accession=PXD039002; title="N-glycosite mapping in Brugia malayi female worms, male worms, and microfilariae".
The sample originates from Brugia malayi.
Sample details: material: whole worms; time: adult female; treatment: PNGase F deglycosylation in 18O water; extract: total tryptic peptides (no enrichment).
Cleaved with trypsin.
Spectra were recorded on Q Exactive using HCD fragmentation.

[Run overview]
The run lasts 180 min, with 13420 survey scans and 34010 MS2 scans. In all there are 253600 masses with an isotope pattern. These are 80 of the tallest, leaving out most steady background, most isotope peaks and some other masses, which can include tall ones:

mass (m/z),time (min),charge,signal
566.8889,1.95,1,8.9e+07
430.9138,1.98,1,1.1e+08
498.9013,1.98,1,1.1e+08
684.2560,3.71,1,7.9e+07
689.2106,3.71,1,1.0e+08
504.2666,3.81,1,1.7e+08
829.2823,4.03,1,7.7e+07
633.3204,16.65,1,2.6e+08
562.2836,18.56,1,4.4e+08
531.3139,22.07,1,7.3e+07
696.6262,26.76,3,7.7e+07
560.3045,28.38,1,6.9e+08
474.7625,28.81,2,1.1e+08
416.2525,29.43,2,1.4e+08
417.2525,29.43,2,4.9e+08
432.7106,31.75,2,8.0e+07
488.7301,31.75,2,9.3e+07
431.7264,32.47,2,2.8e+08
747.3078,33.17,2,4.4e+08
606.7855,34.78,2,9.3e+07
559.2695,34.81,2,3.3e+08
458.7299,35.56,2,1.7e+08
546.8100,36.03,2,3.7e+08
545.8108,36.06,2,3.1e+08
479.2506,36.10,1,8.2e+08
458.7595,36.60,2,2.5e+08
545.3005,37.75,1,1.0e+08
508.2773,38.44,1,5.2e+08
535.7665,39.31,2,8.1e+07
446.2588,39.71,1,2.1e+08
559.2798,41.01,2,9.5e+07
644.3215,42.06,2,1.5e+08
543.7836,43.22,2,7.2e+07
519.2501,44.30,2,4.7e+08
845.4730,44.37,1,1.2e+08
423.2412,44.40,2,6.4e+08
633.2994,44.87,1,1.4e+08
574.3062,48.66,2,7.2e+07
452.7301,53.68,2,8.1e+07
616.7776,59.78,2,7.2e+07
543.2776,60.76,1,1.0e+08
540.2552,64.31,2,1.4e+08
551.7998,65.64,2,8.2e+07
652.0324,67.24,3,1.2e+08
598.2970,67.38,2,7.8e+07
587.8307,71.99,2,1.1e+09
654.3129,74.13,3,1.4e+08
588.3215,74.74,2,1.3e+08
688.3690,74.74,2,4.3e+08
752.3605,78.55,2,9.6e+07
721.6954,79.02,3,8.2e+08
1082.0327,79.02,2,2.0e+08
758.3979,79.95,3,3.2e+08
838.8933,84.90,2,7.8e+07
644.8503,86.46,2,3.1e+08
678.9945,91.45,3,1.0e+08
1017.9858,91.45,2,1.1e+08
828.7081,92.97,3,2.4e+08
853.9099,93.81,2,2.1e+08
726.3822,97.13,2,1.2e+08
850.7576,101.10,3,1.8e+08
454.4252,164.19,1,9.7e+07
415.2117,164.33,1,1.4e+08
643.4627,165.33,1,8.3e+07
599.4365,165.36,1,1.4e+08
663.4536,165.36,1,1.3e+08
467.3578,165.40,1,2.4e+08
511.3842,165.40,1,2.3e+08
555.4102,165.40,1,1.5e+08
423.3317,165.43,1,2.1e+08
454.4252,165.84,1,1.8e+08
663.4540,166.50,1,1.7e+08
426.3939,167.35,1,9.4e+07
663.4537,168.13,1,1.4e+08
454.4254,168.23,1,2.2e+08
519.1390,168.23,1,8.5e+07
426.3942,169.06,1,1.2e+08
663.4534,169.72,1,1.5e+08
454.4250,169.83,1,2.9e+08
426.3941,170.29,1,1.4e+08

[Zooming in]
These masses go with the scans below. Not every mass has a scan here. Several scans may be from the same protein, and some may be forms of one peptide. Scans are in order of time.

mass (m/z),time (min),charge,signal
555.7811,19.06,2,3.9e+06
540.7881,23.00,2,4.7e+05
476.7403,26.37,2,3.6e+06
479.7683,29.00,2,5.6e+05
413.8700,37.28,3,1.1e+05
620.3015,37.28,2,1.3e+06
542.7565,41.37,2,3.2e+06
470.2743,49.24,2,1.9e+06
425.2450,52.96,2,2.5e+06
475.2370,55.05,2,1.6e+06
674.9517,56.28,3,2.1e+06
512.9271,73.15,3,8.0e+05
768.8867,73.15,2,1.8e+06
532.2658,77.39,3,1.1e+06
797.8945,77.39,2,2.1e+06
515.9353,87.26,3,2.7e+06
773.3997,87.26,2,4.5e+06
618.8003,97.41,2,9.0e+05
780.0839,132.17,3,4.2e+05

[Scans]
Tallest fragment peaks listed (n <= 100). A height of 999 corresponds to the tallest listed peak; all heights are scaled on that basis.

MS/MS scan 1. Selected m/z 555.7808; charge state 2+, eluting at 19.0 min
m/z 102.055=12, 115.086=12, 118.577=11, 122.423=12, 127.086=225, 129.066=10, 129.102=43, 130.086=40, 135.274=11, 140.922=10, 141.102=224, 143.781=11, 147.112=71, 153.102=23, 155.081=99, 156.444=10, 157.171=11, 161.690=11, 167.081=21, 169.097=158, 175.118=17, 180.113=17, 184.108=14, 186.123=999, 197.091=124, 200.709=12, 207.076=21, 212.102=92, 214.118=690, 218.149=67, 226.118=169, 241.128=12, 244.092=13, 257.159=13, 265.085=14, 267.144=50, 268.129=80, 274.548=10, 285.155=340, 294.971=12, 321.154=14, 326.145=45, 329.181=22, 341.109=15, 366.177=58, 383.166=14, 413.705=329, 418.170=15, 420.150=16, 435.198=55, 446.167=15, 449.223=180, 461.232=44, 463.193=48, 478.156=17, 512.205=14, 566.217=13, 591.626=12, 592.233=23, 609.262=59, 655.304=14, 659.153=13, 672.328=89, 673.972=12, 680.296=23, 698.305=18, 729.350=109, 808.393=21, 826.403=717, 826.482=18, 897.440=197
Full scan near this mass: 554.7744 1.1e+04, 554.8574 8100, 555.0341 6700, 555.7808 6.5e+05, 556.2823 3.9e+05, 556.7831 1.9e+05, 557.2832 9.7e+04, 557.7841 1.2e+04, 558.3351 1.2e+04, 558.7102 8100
Proposed sequence: NVAPGPNNEAK (prob. 99%)
Peak annotations: [(186.123, "a2"), (826.403, "y8"), (214.118, "b2"), (285.155, "b3"), (413.705, "y8++"), (127.086, "PG-CO internal"), (141.102, "AP-CO internal"), (897.440, "y9"), (449.223, "y9++"), (226.118, "APG internal"), (169.097, "AP internal"), (197.091, "b2-NH3"), (729.350, "y7"), (155.081, "PG internal"), (212.102, "PN internal"), (672.328, "y6"), (268.129, "b3-NH3"), (147.112, "y1"), (218.149, "y2"), (609.262, "PGPNNE internal"), (366.177, "PGPN internal"), (267.144, "b3-H2O"), (326.145, "PNN internal"), (461.232, "y4"), (129.102, "y1-H2O"), (130.086, "y1-NH3"), (329.181, "y3-H2O"), (808.393, "y8-H2O"), (184.108, "PN-CO internal"), (383.166, "GPNN internal"), (655.304, "y6-NH3"), (257.159, "a3"), (244.092, "NE internal"), (102.055, "Imm-E")]

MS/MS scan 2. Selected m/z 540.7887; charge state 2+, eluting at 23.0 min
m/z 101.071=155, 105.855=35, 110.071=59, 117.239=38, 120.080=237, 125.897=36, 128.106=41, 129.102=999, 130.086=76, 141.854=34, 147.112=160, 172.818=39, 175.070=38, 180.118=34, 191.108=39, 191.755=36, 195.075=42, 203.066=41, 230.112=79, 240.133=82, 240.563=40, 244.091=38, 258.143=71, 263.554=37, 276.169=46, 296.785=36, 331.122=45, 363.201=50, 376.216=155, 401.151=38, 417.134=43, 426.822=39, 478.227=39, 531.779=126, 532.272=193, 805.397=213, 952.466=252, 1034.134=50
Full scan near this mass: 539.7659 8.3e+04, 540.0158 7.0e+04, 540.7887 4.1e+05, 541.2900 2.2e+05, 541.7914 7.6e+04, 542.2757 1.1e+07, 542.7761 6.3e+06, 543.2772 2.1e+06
Proposed sequence: KFSDQVTQK (prob. 99%)
Peak annotations: [(129.102, "y1-H2O"), (952.466, "y8"), (120.080, "Imm-F"), (805.397, "y7"), (532.272, "p-NH3++"), (147.112, "y1"), (101.071, "Imm-Q"), (376.216, "y3"), (531.779, "p-H2O++"), (230.112, "TQ internal"), (130.086, "y1-NH3"), (258.143, "y2-NH3"), (363.201, "b3"), (276.169, "b2"), (331.122, "SDQ internal"), (203.066, "SD internal"), (478.227, "b4"), (244.091, "DQ internal"), (175.070, "SD-CO internal")]

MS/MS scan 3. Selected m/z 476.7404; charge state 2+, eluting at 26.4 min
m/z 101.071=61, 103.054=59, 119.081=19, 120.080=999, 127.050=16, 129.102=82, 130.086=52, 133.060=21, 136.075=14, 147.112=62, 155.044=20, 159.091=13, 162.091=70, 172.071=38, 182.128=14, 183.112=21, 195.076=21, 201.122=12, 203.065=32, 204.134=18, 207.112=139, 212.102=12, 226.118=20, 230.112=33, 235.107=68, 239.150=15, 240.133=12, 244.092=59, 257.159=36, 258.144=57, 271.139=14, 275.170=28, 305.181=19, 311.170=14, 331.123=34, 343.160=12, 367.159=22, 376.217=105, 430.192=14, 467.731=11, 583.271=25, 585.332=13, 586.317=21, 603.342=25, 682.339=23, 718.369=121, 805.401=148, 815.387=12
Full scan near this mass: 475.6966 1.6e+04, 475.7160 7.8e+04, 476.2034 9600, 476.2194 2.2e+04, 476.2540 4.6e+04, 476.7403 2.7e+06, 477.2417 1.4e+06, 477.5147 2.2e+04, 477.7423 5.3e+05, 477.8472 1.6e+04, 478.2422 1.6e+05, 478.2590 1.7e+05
Against scan 2, this peptide measures about 128.10 Da lighter. The peaks in common include that scan's y1, y3 and y7. Moved by the same mass: scan 2's b3 to 235.107 (b2 here).
Proposed sequence: FSDQVTQK (prob. 99%)
Peak annotations: [(120.080, "Imm-F"), (805.401, "y7"), (207.112, "a2"), (718.369, "y6"), (376.217, "y3"), (129.102, "y1-H2O"), (235.107, "b2"), (147.112, "y1"), (101.071, "Imm-Q"), (244.092, "DQ internal"), (258.144, "y2-NH3"), (130.086, "y1-NH3"), (257.159, "y2-H2O"), (331.123, "SDQ internal"), (230.112, "TQ internal"), (203.065, "SD internal"), (275.170, "y2"), (603.342, "y5"), (183.112, "VT-H2O internal"), (586.317, "y5-NH3"), (430.192, "SDQV internal"), (585.332, "y5-H2O"), (343.160, "DQV internal"), (212.102, "TQ-H2O internal"), (201.122, "VT internal"), (467.731, "p-H2O++")]

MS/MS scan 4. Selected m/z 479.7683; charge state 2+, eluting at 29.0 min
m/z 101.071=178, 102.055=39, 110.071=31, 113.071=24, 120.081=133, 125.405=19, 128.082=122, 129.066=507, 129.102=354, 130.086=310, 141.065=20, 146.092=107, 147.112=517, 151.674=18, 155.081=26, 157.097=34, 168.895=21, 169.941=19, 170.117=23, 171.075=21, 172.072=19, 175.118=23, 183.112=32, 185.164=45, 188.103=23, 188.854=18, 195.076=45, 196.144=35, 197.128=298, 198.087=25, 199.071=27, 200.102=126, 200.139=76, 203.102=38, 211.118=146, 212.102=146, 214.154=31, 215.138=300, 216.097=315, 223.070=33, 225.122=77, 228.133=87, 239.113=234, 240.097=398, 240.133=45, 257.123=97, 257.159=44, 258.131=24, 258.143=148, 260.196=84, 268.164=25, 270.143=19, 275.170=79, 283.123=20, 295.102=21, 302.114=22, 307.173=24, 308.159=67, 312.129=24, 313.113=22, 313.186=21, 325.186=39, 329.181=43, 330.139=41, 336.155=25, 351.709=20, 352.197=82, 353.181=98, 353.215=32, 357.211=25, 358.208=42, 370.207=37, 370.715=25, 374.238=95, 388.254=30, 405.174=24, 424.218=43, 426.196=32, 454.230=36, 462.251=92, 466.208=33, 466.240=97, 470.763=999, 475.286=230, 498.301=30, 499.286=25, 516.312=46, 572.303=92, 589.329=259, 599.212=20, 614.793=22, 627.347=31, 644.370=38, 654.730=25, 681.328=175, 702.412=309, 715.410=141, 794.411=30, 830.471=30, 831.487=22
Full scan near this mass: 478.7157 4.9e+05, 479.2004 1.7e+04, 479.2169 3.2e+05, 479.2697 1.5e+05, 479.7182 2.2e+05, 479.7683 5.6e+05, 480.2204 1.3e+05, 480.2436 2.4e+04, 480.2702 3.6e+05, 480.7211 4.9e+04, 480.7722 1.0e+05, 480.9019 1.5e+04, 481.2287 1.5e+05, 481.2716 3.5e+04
Proposed sequence: QQLNTNIK (prob. 99%)
Peak annotations: [(470.763, "p-H2O++"), (147.112, "y1"), (240.097, "b2-NH3"), (129.102, "y1-H2O"), (216.097, "NT internal"), (130.086, "y1-NH3"), (702.412, "y6"), (589.329, "y5"), (239.113, "b2-H2O"), (475.286, "y4"), (101.071, "a1"), (681.328, "b6-H2O"), (353.181, "b3-NH3"), (466.240, "b4-H2O"), (257.123, "b2"), (374.238, "y3"), (572.303, "y5-NH3"), (228.133, "LN internal"), (260.196, "y2"), (352.197, "b3-H2O"), (200.139, "LN-CO internal"), (329.181, "LNT internal"), (330.139, "NTN internal"), (370.207, "b3"), (794.411, "b7-H2O"), (830.471, "y7"), (198.087, "NT-H2O internal"), (357.211, "y3-NH3"), (312.129, "NTN-H2O internal"), (188.103, "NT-CO internal"), (351.709, "y6++")]

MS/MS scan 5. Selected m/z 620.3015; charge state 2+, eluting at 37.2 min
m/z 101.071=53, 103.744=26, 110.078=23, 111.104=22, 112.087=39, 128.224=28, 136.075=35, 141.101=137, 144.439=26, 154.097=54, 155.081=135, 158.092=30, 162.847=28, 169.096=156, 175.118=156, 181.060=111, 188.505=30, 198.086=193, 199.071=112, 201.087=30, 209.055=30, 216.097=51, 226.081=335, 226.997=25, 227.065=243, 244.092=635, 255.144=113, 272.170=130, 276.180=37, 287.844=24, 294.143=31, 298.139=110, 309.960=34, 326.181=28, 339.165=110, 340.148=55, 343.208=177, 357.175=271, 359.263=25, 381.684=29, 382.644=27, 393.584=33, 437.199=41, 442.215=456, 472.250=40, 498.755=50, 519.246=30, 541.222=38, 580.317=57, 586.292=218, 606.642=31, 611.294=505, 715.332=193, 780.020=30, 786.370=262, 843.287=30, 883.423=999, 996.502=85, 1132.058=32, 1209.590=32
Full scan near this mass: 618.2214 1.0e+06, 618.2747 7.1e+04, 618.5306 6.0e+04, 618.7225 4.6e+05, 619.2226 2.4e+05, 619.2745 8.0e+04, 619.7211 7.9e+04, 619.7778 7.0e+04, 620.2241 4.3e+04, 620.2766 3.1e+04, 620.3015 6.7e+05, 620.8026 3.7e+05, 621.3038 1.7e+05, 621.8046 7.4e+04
Proposed sequence: QDLPAENEAPR (prob. 99%)
Peak annotations: [(883.423, "y8"), (244.092, "b2"), (611.294, "p-H2O++"), (442.215, "y8++"), (226.081, "b2-H2O"), (357.175, "b3"), (786.370, "y7"), (227.065, "b2-NH3"), (586.292, "y5"), (715.332, "y6"), (343.208, "y3"), (175.118, "y1"), (169.096, "PA internal"), (141.101, "PA-CO internal"), (272.170, "y2"), (255.144, "y2-NH3"), (339.165, "b3-H2O"), (298.139, "PAE internal"), (996.502, "y9"), (340.148, "b3-NH3"), (101.071, "a1"), (216.097, "a2"), (498.755, "y9++"), (437.199, "b4-NH3"), (472.250, "y4"), (112.087, "Imm-R-NH3"), (541.222, "PAENE internal"), (201.087, "AE internal"), (158.092, "y1-NH3"), (326.181, "y3-NH3")]

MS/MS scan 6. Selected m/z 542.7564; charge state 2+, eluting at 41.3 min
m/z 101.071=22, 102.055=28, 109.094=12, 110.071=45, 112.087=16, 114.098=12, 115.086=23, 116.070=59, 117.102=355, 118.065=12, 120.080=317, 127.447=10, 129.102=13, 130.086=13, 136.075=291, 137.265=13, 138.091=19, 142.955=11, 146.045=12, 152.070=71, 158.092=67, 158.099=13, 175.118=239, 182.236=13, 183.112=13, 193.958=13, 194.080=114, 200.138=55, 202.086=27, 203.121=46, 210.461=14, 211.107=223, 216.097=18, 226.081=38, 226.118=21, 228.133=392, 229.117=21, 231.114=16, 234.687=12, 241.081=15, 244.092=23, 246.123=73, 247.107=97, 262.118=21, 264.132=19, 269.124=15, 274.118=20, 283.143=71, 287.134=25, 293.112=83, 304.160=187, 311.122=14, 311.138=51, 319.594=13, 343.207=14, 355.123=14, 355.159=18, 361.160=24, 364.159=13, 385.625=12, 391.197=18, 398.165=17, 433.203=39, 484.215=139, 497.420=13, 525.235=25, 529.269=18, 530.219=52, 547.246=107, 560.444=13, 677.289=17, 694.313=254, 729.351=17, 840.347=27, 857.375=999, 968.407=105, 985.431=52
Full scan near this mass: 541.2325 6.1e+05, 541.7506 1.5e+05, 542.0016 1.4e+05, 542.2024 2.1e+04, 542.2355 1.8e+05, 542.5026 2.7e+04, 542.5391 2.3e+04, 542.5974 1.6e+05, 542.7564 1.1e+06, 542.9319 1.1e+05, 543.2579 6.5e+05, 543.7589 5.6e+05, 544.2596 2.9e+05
Proposed sequence: VQYFNEER (prob. 99%)
Peak annotations: [(857.375, "y6"), (228.133, "b2"), (120.080, "Imm-F"), (136.075, "Imm-Y"), (694.313, "y5"), (175.118, "y1"), (211.107, "b2-NH3"), (304.160, "y2"), (484.215, "y7-H2O++"), (547.246, "y4"), (968.407, "y7-NH3"), (283.143, "YF-CO internal"), (158.092, "y1-NH3"), (200.138, "a2"), (530.219, "y4-NH3"), (985.431, "y7"), (311.138, "YF internal"), (433.203, "y3"), (226.081, "NE-H2O internal"), (102.055, "Imm-E"), (840.347, "y6-NH3"), (287.134, "y2-NH3"), (244.092, "NE internal"), (101.071, "Imm-Q"), (262.118, "FN internal"), (216.097, "NE-CO internal"), (391.197, "b3"), (677.289, "y5-NH3"), (112.087, "Imm-R-NH3")]

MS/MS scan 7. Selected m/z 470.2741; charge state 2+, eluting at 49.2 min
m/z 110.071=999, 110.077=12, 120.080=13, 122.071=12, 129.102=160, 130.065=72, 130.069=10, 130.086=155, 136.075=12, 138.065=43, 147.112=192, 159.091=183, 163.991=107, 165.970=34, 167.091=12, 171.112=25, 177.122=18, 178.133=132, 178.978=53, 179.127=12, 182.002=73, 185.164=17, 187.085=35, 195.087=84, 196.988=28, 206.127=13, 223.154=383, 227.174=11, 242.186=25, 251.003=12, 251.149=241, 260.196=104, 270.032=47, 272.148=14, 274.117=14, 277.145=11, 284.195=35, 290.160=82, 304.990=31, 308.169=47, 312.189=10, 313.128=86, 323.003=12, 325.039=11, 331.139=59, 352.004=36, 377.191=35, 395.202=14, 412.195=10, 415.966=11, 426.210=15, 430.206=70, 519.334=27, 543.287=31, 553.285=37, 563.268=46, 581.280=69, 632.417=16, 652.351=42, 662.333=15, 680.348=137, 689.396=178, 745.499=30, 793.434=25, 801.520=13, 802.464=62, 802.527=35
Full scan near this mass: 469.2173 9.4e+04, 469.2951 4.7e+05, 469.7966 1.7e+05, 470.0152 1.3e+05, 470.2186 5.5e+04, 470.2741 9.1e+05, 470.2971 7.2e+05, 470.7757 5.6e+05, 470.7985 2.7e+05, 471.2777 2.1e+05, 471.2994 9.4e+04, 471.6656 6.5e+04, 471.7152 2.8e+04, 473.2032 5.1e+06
Proposed sequence: HIGSWVIK (prob. 99%)
Peak annotations: [(110.071, "Imm-H"), (223.154, "a2"), (251.149, "b2"), (147.112, "y1"), (159.091, "Imm-W"), (689.396, "y6"), (129.102, "y1-H2O"), (130.086, "y1-NH3"), (680.348, "b6"), (260.196, "y2"), (313.128, "GSW-H2O internal"), (290.160, "b3-H2O"), (430.206, "GSWV internal"), (581.280, "b5"), (331.139, "GSW internal"), (308.169, "b3"), (563.268, "b5-H2O"), (652.351, "a6"), (553.285, "a5"), (377.191, "b4-H2O"), (171.112, "IG internal"), (793.434, "b7"), (242.186, "y2-H2O"), (662.333, "b6-H2O"), (395.202, "b4"), (274.117, "SW internal")]

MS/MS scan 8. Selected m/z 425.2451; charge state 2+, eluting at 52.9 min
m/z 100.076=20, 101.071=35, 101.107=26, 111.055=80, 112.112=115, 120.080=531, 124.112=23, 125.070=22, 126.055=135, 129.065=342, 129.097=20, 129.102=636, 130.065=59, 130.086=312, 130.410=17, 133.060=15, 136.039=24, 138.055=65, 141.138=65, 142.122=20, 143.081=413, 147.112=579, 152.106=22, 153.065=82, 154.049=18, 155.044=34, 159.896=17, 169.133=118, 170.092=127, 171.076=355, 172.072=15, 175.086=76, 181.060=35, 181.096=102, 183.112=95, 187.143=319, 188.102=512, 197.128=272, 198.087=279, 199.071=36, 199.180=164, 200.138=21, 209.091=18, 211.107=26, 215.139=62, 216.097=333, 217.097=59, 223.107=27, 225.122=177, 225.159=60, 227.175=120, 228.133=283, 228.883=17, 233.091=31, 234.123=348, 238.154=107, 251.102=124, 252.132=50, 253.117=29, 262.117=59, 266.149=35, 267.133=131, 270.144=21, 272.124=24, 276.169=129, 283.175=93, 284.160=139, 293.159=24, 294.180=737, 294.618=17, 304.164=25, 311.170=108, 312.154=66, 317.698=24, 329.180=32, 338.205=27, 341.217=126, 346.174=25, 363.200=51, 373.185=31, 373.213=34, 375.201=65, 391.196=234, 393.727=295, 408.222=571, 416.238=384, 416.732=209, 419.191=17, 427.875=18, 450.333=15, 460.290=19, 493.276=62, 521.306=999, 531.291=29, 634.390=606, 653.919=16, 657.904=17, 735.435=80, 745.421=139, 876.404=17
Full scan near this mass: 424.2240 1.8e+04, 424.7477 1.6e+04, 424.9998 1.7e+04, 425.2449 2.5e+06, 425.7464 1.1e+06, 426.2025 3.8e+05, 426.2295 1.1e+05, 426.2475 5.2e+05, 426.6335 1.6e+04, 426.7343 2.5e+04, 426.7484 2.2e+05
Proposed sequence: NTIINFK (prob. 99%)
Peak annotations: [(521.306, "y4"), (294.180, "y2"), (129.102, "y1-H2O"), (634.390, "y5"), (147.112, "y1"), (408.222, "y3"), (120.080, "Imm-F"), (188.102, "a2"), (416.238, "p-H2O++"), (234.123, "NF-CO internal"), (216.097, "b2"), (187.143, "TI-CO internal"), (130.086, "y1-NH3"), (228.133, "IN internal"), (198.087, "b2-H2O"), (197.128, "TI-H2O internal"), (391.196, "y3-NH3"), (416.732, "p-NH3++"), (199.180, "II-CO internal"), (276.169, "y2-H2O"), (341.217, "IIN internal"), (227.175, "II internal"), (311.170, "b3-H2O"), (735.435, "y6"), (312.154, "b3-NH3"), (375.201, "INF internal"), (215.139, "TI internal"), (262.117, "NF internal"), (199.071, "b2-NH3"), (329.180, "b3"), (101.107, "Imm-K"), (317.698, "y5++"), (200.138, "IN-CO internal")]

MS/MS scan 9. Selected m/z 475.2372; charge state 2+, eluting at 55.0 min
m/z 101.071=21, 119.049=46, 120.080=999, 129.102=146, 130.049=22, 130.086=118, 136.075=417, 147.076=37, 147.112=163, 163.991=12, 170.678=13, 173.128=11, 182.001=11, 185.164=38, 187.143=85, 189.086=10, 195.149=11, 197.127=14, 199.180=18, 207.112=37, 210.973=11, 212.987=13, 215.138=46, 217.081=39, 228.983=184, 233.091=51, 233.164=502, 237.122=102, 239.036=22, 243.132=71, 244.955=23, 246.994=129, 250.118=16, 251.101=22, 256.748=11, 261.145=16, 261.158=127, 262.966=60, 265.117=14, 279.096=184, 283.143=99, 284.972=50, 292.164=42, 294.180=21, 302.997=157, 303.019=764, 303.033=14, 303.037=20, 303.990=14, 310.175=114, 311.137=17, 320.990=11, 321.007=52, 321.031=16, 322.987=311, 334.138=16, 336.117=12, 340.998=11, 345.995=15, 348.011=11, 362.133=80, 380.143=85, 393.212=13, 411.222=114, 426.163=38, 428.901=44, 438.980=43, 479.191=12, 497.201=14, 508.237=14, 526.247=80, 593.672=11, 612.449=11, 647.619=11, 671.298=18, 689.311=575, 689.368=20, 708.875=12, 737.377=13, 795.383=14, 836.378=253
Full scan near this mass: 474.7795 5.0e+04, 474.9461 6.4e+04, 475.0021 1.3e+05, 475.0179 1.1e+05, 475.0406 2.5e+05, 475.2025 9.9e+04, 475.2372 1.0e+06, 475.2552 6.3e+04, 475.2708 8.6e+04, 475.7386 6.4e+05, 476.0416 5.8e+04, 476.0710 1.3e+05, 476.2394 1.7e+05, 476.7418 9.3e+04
Proposed sequence: LFYDTYK (prob. 98%)
Peak annotations: [(120.080, "Imm-F"), (689.311, "y5"), (233.164, "a2"), (136.075, "Imm-Y"), (836.378, "y6"), (279.096, "YD internal"), (147.112, "y1"), (129.102, "y1-H2O"), (261.158, "b2"), (130.086, "y1-NH3"), (411.222, "y3"), (310.175, "y2"), (237.122, "TY-CO internal"), (283.143, "FY-CO internal"), (380.143, "YDT internal"), (362.133, "YDT-H2O internal"), (526.247, "y4"), (292.164, "y2-H2O"), (217.081, "DT internal"), (426.163, "FYD internal"), (251.101, "YD-CO internal"), (671.298, "y5-H2O"), (311.137, "FY internal"), (508.237, "y4-H2O"), (265.117, "TY internal"), (393.212, "y3-H2O"), (189.086, "DT-CO internal")]

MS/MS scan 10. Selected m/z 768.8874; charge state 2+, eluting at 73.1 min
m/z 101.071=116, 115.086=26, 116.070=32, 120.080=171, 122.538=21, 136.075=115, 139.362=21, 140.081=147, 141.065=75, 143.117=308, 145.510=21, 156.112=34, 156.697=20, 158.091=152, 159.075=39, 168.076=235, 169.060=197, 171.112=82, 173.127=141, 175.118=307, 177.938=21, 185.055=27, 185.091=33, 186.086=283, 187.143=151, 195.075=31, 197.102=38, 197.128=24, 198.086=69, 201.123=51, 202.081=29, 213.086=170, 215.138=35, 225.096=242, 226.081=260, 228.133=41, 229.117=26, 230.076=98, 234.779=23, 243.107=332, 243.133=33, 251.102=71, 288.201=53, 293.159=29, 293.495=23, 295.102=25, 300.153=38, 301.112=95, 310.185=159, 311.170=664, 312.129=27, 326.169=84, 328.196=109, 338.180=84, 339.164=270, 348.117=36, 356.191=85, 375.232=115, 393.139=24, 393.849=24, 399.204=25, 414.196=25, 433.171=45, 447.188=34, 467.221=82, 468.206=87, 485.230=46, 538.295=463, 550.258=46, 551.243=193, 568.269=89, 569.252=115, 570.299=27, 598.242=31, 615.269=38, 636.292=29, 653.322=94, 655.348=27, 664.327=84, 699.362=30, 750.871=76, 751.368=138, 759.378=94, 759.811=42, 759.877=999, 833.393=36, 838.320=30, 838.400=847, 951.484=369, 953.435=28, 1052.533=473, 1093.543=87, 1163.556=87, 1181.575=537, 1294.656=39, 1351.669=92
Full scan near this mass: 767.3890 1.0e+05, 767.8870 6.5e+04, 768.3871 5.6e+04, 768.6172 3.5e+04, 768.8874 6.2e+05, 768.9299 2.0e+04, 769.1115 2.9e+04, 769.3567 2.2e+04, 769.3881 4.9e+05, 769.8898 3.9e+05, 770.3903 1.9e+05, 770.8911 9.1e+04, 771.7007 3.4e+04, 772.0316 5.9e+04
Proposed sequence: QGGIETIANDYSLR (prob. 99%)
Peak annotations: [(759.877, "p-H2O++"), (838.400, "y7"), (1181.575, "y10"), (1052.533, "y9"), (538.295, "y4"), (951.484, "y8"), (243.107, "b3"), (143.117, "GI-CO internal"), (175.118, "y1"), (186.086, "b2"), (339.164, "b4-NH3"), (226.081, "b3-NH3"), (225.096, "b3-H2O"), (168.076, "b2-H2O"), (169.060, "b2-NH3"), (158.091, "a2"), (187.143, "TI-CO internal"), (173.127, "SL-CO internal"), (101.071, "a1"), (569.252, "b6-NH3"), (375.232, "y3"), (136.075, "Imm-Y"), (328.196, "a4"), (230.076, "ND internal"), (301.112, "AND internal"), (653.322, "y5"), (1351.669, "y12"), (568.269, "b6-H2O"), (1163.556, "y10-H2O"), (468.206, "b5-NH3"), (356.191, "b4"), (338.180, "b4-H2O"), (171.112, "GI internal"), (467.221, "b5-H2O"), (251.102, "YS internal"), (288.201, "y2"), (201.123, "SL internal"), (485.230, "b5"), (228.133, "GGI internal"), (1294.656, "y11"), (300.153, "GIE internal"), (215.138, "TI internal"), (243.133, "IE internal"), (699.362, "b7"), (202.081, "ND-CO internal"), (636.292, "y5-NH3"), (414.196, "IAND internal"), (197.128, "TI-H2O internal"), (393.139, "NDY internal")]

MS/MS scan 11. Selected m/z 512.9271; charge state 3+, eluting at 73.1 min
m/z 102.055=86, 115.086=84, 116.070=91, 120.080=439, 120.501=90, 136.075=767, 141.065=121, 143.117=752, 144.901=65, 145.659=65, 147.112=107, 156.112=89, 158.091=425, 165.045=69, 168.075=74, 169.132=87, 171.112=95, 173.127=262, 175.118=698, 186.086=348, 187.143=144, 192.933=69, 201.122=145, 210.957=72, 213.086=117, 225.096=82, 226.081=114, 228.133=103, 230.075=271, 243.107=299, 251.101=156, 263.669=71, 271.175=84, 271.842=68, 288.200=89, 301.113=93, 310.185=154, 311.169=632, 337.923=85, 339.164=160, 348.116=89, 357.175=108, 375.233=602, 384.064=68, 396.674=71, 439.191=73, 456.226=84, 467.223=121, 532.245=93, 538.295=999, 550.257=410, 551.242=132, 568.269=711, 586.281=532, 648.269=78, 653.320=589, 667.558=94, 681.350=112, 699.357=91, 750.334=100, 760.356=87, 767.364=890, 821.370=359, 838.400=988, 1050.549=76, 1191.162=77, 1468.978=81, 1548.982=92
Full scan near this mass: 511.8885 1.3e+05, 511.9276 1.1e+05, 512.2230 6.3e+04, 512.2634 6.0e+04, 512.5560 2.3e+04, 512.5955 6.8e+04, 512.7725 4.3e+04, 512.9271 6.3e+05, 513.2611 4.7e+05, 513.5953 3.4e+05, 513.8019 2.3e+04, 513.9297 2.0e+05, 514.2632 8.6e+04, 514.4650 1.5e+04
The same neutral mass as scan 10, at another charge and at about the same time. Shared peaks include scan 10's b3, b7, y1, y2, y3, y4, y5 and y7.
Proposed sequence: QGGIETIANDYSLR (prob. 99%)
Peak annotations: [(538.295, "y4"), (838.400, "y7"), (767.364, "y6"), (136.075, "Imm-Y"), (143.117, "GI-CO internal"), (568.269, "b6-H2O"), (175.118, "y1"), (375.233, "y3"), (653.320, "y5"), (586.281, "b6"), (158.091, "a2"), (821.370, "y7-NH3"), (186.086, "b2"), (243.107, "b3"), (230.075, "ND internal"), (173.127, "SL-CO internal"), (339.164, "b4-NH3"), (251.101, "YS internal"), (201.122, "SL internal"), (467.223, "b5-H2O"), (226.081, "b3-NH3"), (681.350, "b7-H2O"), (357.175, "GGIE internal"), (228.133, "GGI internal"), (750.334, "y6-NH3"), (171.112, "GI internal"), (301.113, "AND internal"), (699.357, "b7"), (288.200, "y2"), (102.055, "Imm-E"), (271.175, "y2-NH3"), (225.096, "b3-H2O"), (168.075, "b2-H2O")]

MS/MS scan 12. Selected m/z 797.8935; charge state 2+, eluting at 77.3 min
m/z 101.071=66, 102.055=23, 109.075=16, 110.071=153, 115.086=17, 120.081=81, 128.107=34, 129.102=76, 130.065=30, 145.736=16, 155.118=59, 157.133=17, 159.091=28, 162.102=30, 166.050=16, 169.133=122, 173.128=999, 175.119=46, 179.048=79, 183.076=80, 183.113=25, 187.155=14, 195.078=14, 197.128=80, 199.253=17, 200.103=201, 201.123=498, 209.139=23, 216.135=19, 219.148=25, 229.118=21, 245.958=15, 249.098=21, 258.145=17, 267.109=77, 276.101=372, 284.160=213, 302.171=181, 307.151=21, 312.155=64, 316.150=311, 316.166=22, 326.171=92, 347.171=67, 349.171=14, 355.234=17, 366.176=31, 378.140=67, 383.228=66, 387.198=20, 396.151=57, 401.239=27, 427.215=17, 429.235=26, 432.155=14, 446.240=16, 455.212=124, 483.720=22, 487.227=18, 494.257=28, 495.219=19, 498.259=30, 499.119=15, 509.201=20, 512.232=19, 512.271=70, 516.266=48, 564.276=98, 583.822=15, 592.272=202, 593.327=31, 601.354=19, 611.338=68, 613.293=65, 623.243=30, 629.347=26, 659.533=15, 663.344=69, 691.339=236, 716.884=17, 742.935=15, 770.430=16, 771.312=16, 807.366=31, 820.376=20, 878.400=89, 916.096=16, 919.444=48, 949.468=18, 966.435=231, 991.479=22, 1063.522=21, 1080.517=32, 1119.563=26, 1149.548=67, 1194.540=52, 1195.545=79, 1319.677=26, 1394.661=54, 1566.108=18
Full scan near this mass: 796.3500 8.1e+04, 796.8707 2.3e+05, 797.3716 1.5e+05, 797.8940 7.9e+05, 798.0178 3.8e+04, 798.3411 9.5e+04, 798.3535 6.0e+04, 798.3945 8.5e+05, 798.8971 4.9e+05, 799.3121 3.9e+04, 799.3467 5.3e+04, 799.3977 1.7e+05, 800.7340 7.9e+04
Proposed sequence: TVTVDLPVEEHVPC[Carbamidomethyl] (prob. 99%)
Peak annotations: [(173.128, "a2"), (201.123, "b2"), (276.101, "y2"), (316.150, "TVD internal"), (691.339, "PVEEHV internal"), (966.435, "y8"), (284.160, "b3-H2O"), (592.272, "PVEEH internal"), (302.171, "b3"), (110.071, "Imm-H"), (455.212, "PVEE internal"), (169.133, "PV-CO internal"), (326.171, "DLP internal"), (197.128, "PV internal"), (179.048, "y1"), (267.109, "EH internal"), (611.338, "b6-H2O"), (378.140, "EEH-H2O internal"), (383.228, "b4-H2O"), (396.151, "EEH internal"), (1394.661, "y12"), (1194.540, "y10"), (516.266, "b5"), (366.176, "EHV internal"), (498.259, "b5-H2O"), (401.239, "b4"), (629.347, "b6"), (1319.677, "b12"), (429.235, "TVDL internal"), (183.113, "b2-H2O"), (102.055, "Imm-E"), (483.720, "y8++"), (229.118, "DL internal"), (249.098, "EH-H2O internal"), (495.219, "VEEH internal"), (512.232, "y4"), (601.354, "a6")]

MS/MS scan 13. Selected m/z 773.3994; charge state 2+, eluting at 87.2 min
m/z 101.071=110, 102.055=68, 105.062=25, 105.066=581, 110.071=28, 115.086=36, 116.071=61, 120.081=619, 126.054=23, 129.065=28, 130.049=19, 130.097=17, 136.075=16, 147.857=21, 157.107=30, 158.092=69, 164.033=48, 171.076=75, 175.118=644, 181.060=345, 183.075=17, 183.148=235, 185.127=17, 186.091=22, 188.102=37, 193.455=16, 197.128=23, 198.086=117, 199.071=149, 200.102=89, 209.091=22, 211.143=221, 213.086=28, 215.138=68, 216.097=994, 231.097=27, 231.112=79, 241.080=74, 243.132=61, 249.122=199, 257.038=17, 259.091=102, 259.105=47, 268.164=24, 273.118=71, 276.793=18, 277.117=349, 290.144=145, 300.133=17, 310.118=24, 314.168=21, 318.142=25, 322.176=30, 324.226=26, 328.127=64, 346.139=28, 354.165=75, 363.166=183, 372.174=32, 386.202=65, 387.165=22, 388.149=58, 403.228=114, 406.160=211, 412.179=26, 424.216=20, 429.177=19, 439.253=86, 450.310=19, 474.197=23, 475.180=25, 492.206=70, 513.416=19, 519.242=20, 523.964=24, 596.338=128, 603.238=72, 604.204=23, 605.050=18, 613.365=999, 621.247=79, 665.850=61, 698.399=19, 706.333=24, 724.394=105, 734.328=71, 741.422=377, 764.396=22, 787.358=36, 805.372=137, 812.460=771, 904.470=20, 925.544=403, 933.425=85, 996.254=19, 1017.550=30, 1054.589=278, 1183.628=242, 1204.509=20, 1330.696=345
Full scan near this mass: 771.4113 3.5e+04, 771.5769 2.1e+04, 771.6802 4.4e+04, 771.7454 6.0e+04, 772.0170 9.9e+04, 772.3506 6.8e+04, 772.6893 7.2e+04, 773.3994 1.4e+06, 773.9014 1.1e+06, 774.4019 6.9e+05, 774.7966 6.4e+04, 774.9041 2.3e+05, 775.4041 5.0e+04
Proposed sequence: SQFEELAQPLLDR (prob. 99%)
Peak annotations: [(613.365, "y5"), (216.097, "b2"), (812.460, "y7"), (175.118, "y1"), (120.081, "Imm-F"), (925.544, "y8"), (741.422, "y6"), (277.117, "FE internal"), (1330.696, "y11"), (1054.589, "y9"), (1183.628, "y10"), (183.148, "PL-CO internal"), (211.143, "PL internal"), (406.160, "FEE internal"), (249.122, "FE-CO internal"), (363.166, "b3"), (199.071, "b2-NH3"), (290.144, "y2"), (805.372, "b7"), (596.338, "y5-NH3"), (198.086, "b2-H2O"), (403.228, "y3"), (101.071, "Imm-Q"), (724.394, "y6-NH3"), (259.091, "EE internal"), (200.102, "AQ internal"), (439.253, "PLLD internal"), (933.425, "b8"), (621.247, "b5"), (354.165, "EEL-H2O internal"), (241.080, "EE-H2O internal"), (603.238, "b5-H2O"), (273.118, "y2-NH3"), (734.328, "b6"), (492.206, "b4"), (158.092, "y1-NH3"), (215.138, "EL-CO internal"), (102.055, "Imm-E"), (386.202, "y3-NH3"), (665.850, "y11++"), (243.132, "EL internal"), (388.149, "FEE-H2O internal"), (259.105, "FE-H2O internal"), (188.102, "a2"), (787.358, "b7-H2O"), (372.174, "EEL internal"), (157.107, "y1-H2O"), (346.139, "b3-NH3"), (231.097, "EE-CO internal"), (324.226, "PLL internal"), (475.180, "b4-NH3"), (706.333, "a6"), (474.197, "b4-H2O"), (764.396, "p-H2O++"), (314.168, "ELA internal"), (519.242, "FEEL internal"), (185.127, "LA internal")]

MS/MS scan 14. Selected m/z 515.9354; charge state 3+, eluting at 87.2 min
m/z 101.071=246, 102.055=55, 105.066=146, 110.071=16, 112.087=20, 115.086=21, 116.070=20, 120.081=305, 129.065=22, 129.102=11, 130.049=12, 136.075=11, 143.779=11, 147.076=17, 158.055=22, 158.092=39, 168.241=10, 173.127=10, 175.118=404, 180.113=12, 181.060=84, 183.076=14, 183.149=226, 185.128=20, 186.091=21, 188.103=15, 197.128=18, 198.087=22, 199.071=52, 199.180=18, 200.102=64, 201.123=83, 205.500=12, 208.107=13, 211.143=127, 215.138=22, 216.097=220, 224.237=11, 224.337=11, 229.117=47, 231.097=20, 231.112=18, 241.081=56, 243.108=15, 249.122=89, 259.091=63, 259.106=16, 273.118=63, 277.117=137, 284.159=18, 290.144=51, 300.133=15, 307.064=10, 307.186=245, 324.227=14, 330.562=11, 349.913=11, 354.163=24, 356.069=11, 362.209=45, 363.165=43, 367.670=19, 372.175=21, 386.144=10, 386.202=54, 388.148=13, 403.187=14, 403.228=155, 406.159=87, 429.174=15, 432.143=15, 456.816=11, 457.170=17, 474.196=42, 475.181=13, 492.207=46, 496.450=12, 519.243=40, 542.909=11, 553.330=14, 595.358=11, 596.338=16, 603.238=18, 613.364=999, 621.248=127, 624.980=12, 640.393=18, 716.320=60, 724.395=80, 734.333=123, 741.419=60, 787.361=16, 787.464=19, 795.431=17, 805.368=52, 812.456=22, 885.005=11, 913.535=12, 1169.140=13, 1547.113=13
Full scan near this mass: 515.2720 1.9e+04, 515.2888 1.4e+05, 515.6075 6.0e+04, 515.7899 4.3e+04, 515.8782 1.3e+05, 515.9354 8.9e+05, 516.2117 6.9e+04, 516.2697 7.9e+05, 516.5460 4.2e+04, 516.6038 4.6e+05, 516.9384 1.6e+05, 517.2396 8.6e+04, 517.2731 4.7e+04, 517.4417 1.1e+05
Same neutral mass as scan 13, at another charge and at about the same time. The peaks in common include that scan's b6, b7, y1, y2, y3, y5, y6 and y7.
Proposed sequence: SQFEELAQPLLDR (prob. 99%)
Peak annotations: [(613.364, "y5"), (175.118, "y1"), (120.081, "Imm-F"), (101.071, "Imm-Q"), (307.186, "y5++"), (183.149, "PL-CO internal"), (216.097, "b2"), (403.228, "y3"), (277.117, "FE internal"), (621.248, "b5"), (211.143, "PL internal"), (734.333, "b6"), (249.122, "FE-CO internal"), (406.159, "FEE internal"), (201.123, "LD-CO internal"), (724.395, "y6-NH3"), (200.102, "AQ internal"), (273.118, "y2-NH3"), (259.091, "EE internal"), (716.320, "b6-H2O"), (741.419, "y6"), (241.081, "EE-H2O internal"), (102.055, "Imm-E"), (386.202, "y3-NH3"), (805.368, "b7"), (199.071, "b2-NH3"), (290.144, "y2"), (229.117, "LD internal"), (492.207, "b4"), (362.209, "y6-H2O++"), (363.165, "b3"), (474.196, "b4-H2O"), (519.243, "FEEL internal"), (158.092, "y1-NH3"), (354.163, "EEL-H2O internal"), (812.456, "y7"), (198.087, "b2-H2O"), (372.175, "EEL internal"), (112.087, "Imm-R-NH3"), (185.128, "LA internal"), (231.097, "EE-CO internal"), (603.238, "b5-H2O"), (795.431, "y7-NH3"), (259.106, "FE-H2O internal"), (596.338, "y5-NH3"), (787.361, "b7-H2O"), (188.103, "a2"), (324.227, "PLL internal"), (475.181, "b4-NH3"), (388.148, "FEE-H2O internal"), (595.358, "y5-H2O")]

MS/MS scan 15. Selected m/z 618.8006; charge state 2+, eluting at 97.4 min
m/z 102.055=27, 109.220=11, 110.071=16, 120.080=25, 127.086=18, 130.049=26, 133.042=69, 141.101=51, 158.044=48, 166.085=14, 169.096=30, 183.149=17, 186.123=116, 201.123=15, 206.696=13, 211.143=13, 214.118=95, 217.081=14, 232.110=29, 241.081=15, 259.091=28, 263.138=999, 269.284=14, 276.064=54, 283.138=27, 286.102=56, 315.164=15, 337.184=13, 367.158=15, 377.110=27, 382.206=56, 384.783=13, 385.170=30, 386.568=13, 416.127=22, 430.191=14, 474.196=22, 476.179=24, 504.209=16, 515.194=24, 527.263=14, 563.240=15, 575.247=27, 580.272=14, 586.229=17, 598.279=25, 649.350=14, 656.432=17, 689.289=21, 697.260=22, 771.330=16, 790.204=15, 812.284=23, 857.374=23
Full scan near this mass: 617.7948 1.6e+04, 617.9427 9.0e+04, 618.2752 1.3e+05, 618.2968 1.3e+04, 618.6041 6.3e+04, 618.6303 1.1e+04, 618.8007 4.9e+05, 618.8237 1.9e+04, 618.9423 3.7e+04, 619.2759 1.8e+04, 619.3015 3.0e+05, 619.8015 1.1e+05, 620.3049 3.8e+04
Proposed sequence: NVTDC[Carbamidomethyl]VVSVPF (prob. 99%)
Peak annotations: [(263.138, "y2"), (186.123, "a2"), (214.118, "b2"), (133.042, "Imm-C(cam)"), (276.064, "DC[Carbamidomethyl] internal"), (377.110, "TDC[Carbamidomethyl] internal"), (120.080, "Imm-F"), (476.179, "VTDC[Carbamidomethyl] internal"), (857.374, "b8-H2O"), (474.196, "DC[Carbamidomethyl]VV internal"), (689.289, "b6"), (771.330, "b7-NH3"), (315.164, "b3"), (201.123, "VT internal"), (166.085, "y1"), (430.191, "b4"), (217.081, "TD internal")]

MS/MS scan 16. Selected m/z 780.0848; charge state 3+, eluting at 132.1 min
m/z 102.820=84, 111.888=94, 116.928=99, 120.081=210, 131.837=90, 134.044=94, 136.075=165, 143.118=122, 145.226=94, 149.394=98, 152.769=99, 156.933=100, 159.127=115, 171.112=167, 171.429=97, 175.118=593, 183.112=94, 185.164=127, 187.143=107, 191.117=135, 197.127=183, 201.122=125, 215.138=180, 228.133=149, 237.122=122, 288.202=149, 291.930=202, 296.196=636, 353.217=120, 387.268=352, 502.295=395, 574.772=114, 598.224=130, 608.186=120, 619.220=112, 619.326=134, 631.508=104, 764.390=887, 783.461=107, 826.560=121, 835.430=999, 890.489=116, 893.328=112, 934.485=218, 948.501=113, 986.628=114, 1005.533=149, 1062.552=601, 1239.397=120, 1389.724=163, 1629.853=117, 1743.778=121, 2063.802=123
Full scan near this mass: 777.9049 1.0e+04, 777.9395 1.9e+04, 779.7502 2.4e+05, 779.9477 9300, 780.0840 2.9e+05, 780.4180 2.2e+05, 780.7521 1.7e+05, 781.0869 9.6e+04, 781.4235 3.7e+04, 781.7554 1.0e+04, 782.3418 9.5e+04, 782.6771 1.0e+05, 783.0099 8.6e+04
Proposed sequence: LTVLGATYDLEVGGLAFDDVIR picked at isotope +1 (prob. 99%)
Peak annotations: [(835.430, "y7"), (764.390, "y6"), (296.196, "b3-H2O"), (1062.552, "y10"), (175.118, "y1"), (502.295, "y4"), (387.268, "y3"), (934.485, "b9"), (120.081, "Imm-F"), (197.127, "b2-H2O"), (215.138, "b2"), (171.112, "LG internal"), (136.075, "Imm-Y"), (1389.724, "b14"), (228.133, "GGL internal"), (288.202, "y2"), (1005.533, "y9"), (201.122, "TV internal"), (143.118, "LG-CO internal"), (948.501, "y8"), (187.143, "a2"), (183.112, "TV-H2O internal")]

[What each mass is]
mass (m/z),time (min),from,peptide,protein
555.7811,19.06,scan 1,NVAPGPNNEAK,bma-hsp-110
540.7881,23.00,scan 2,KFSDQVTQK,bma-hsp-110
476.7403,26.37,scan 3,FSDQVTQK,bma-hsp-110
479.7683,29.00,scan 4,QQLNTNIK,bma-hsp-110
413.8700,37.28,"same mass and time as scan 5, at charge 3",QDLPAENEAPR,bma-hsp-110
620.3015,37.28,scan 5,QDLPAENEAPR,bma-hsp-110
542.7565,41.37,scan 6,VQYFNEER,bma-hsp-110
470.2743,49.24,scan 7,HIGSWVIK,bma-hsp-110
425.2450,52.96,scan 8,NTIINFK,bma-hsp-110
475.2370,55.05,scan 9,LFYDTYK,bma-hsp-110
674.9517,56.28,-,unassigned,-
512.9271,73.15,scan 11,QGGIETIANDYSLR,bma-hsp-110
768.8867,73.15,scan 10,QGGIETIANDYSLR,bma-hsp-110
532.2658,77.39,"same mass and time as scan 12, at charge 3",TVTVDLPVEEHVPC[Carbamidomethyl],bma-hsp-110
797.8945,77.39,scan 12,TVTVDLPVEEHVPC[Carbamidomethyl],bma-hsp-110
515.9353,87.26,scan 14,SQFEELAQPLLDR,bma-hsp-110
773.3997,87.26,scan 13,SQFEELAQPLLDR,bma-hsp-110
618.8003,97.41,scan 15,NVTDC[Carbamidomethyl]VVSVPF,bma-hsp-110
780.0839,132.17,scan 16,LTVLGATYDLEVGGLAFDDVIR picked at isotope +1,bma-hsp-110

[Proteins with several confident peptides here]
- Scans 1, 2, 3, 4, 5, 6, 7, 8, 9, 10, 11, 12, 13, 14, 15 and 16: 14 peptides of BMA-HSP-110 (bma-hsp-110, A0A0K0IYH1). These scans cover residues 20-33, 54-68, 74-82, 103-110, 138-148, 188-198, 222-243, 249-255, 306-318, 460-478 and 561-574 of its 817 residues.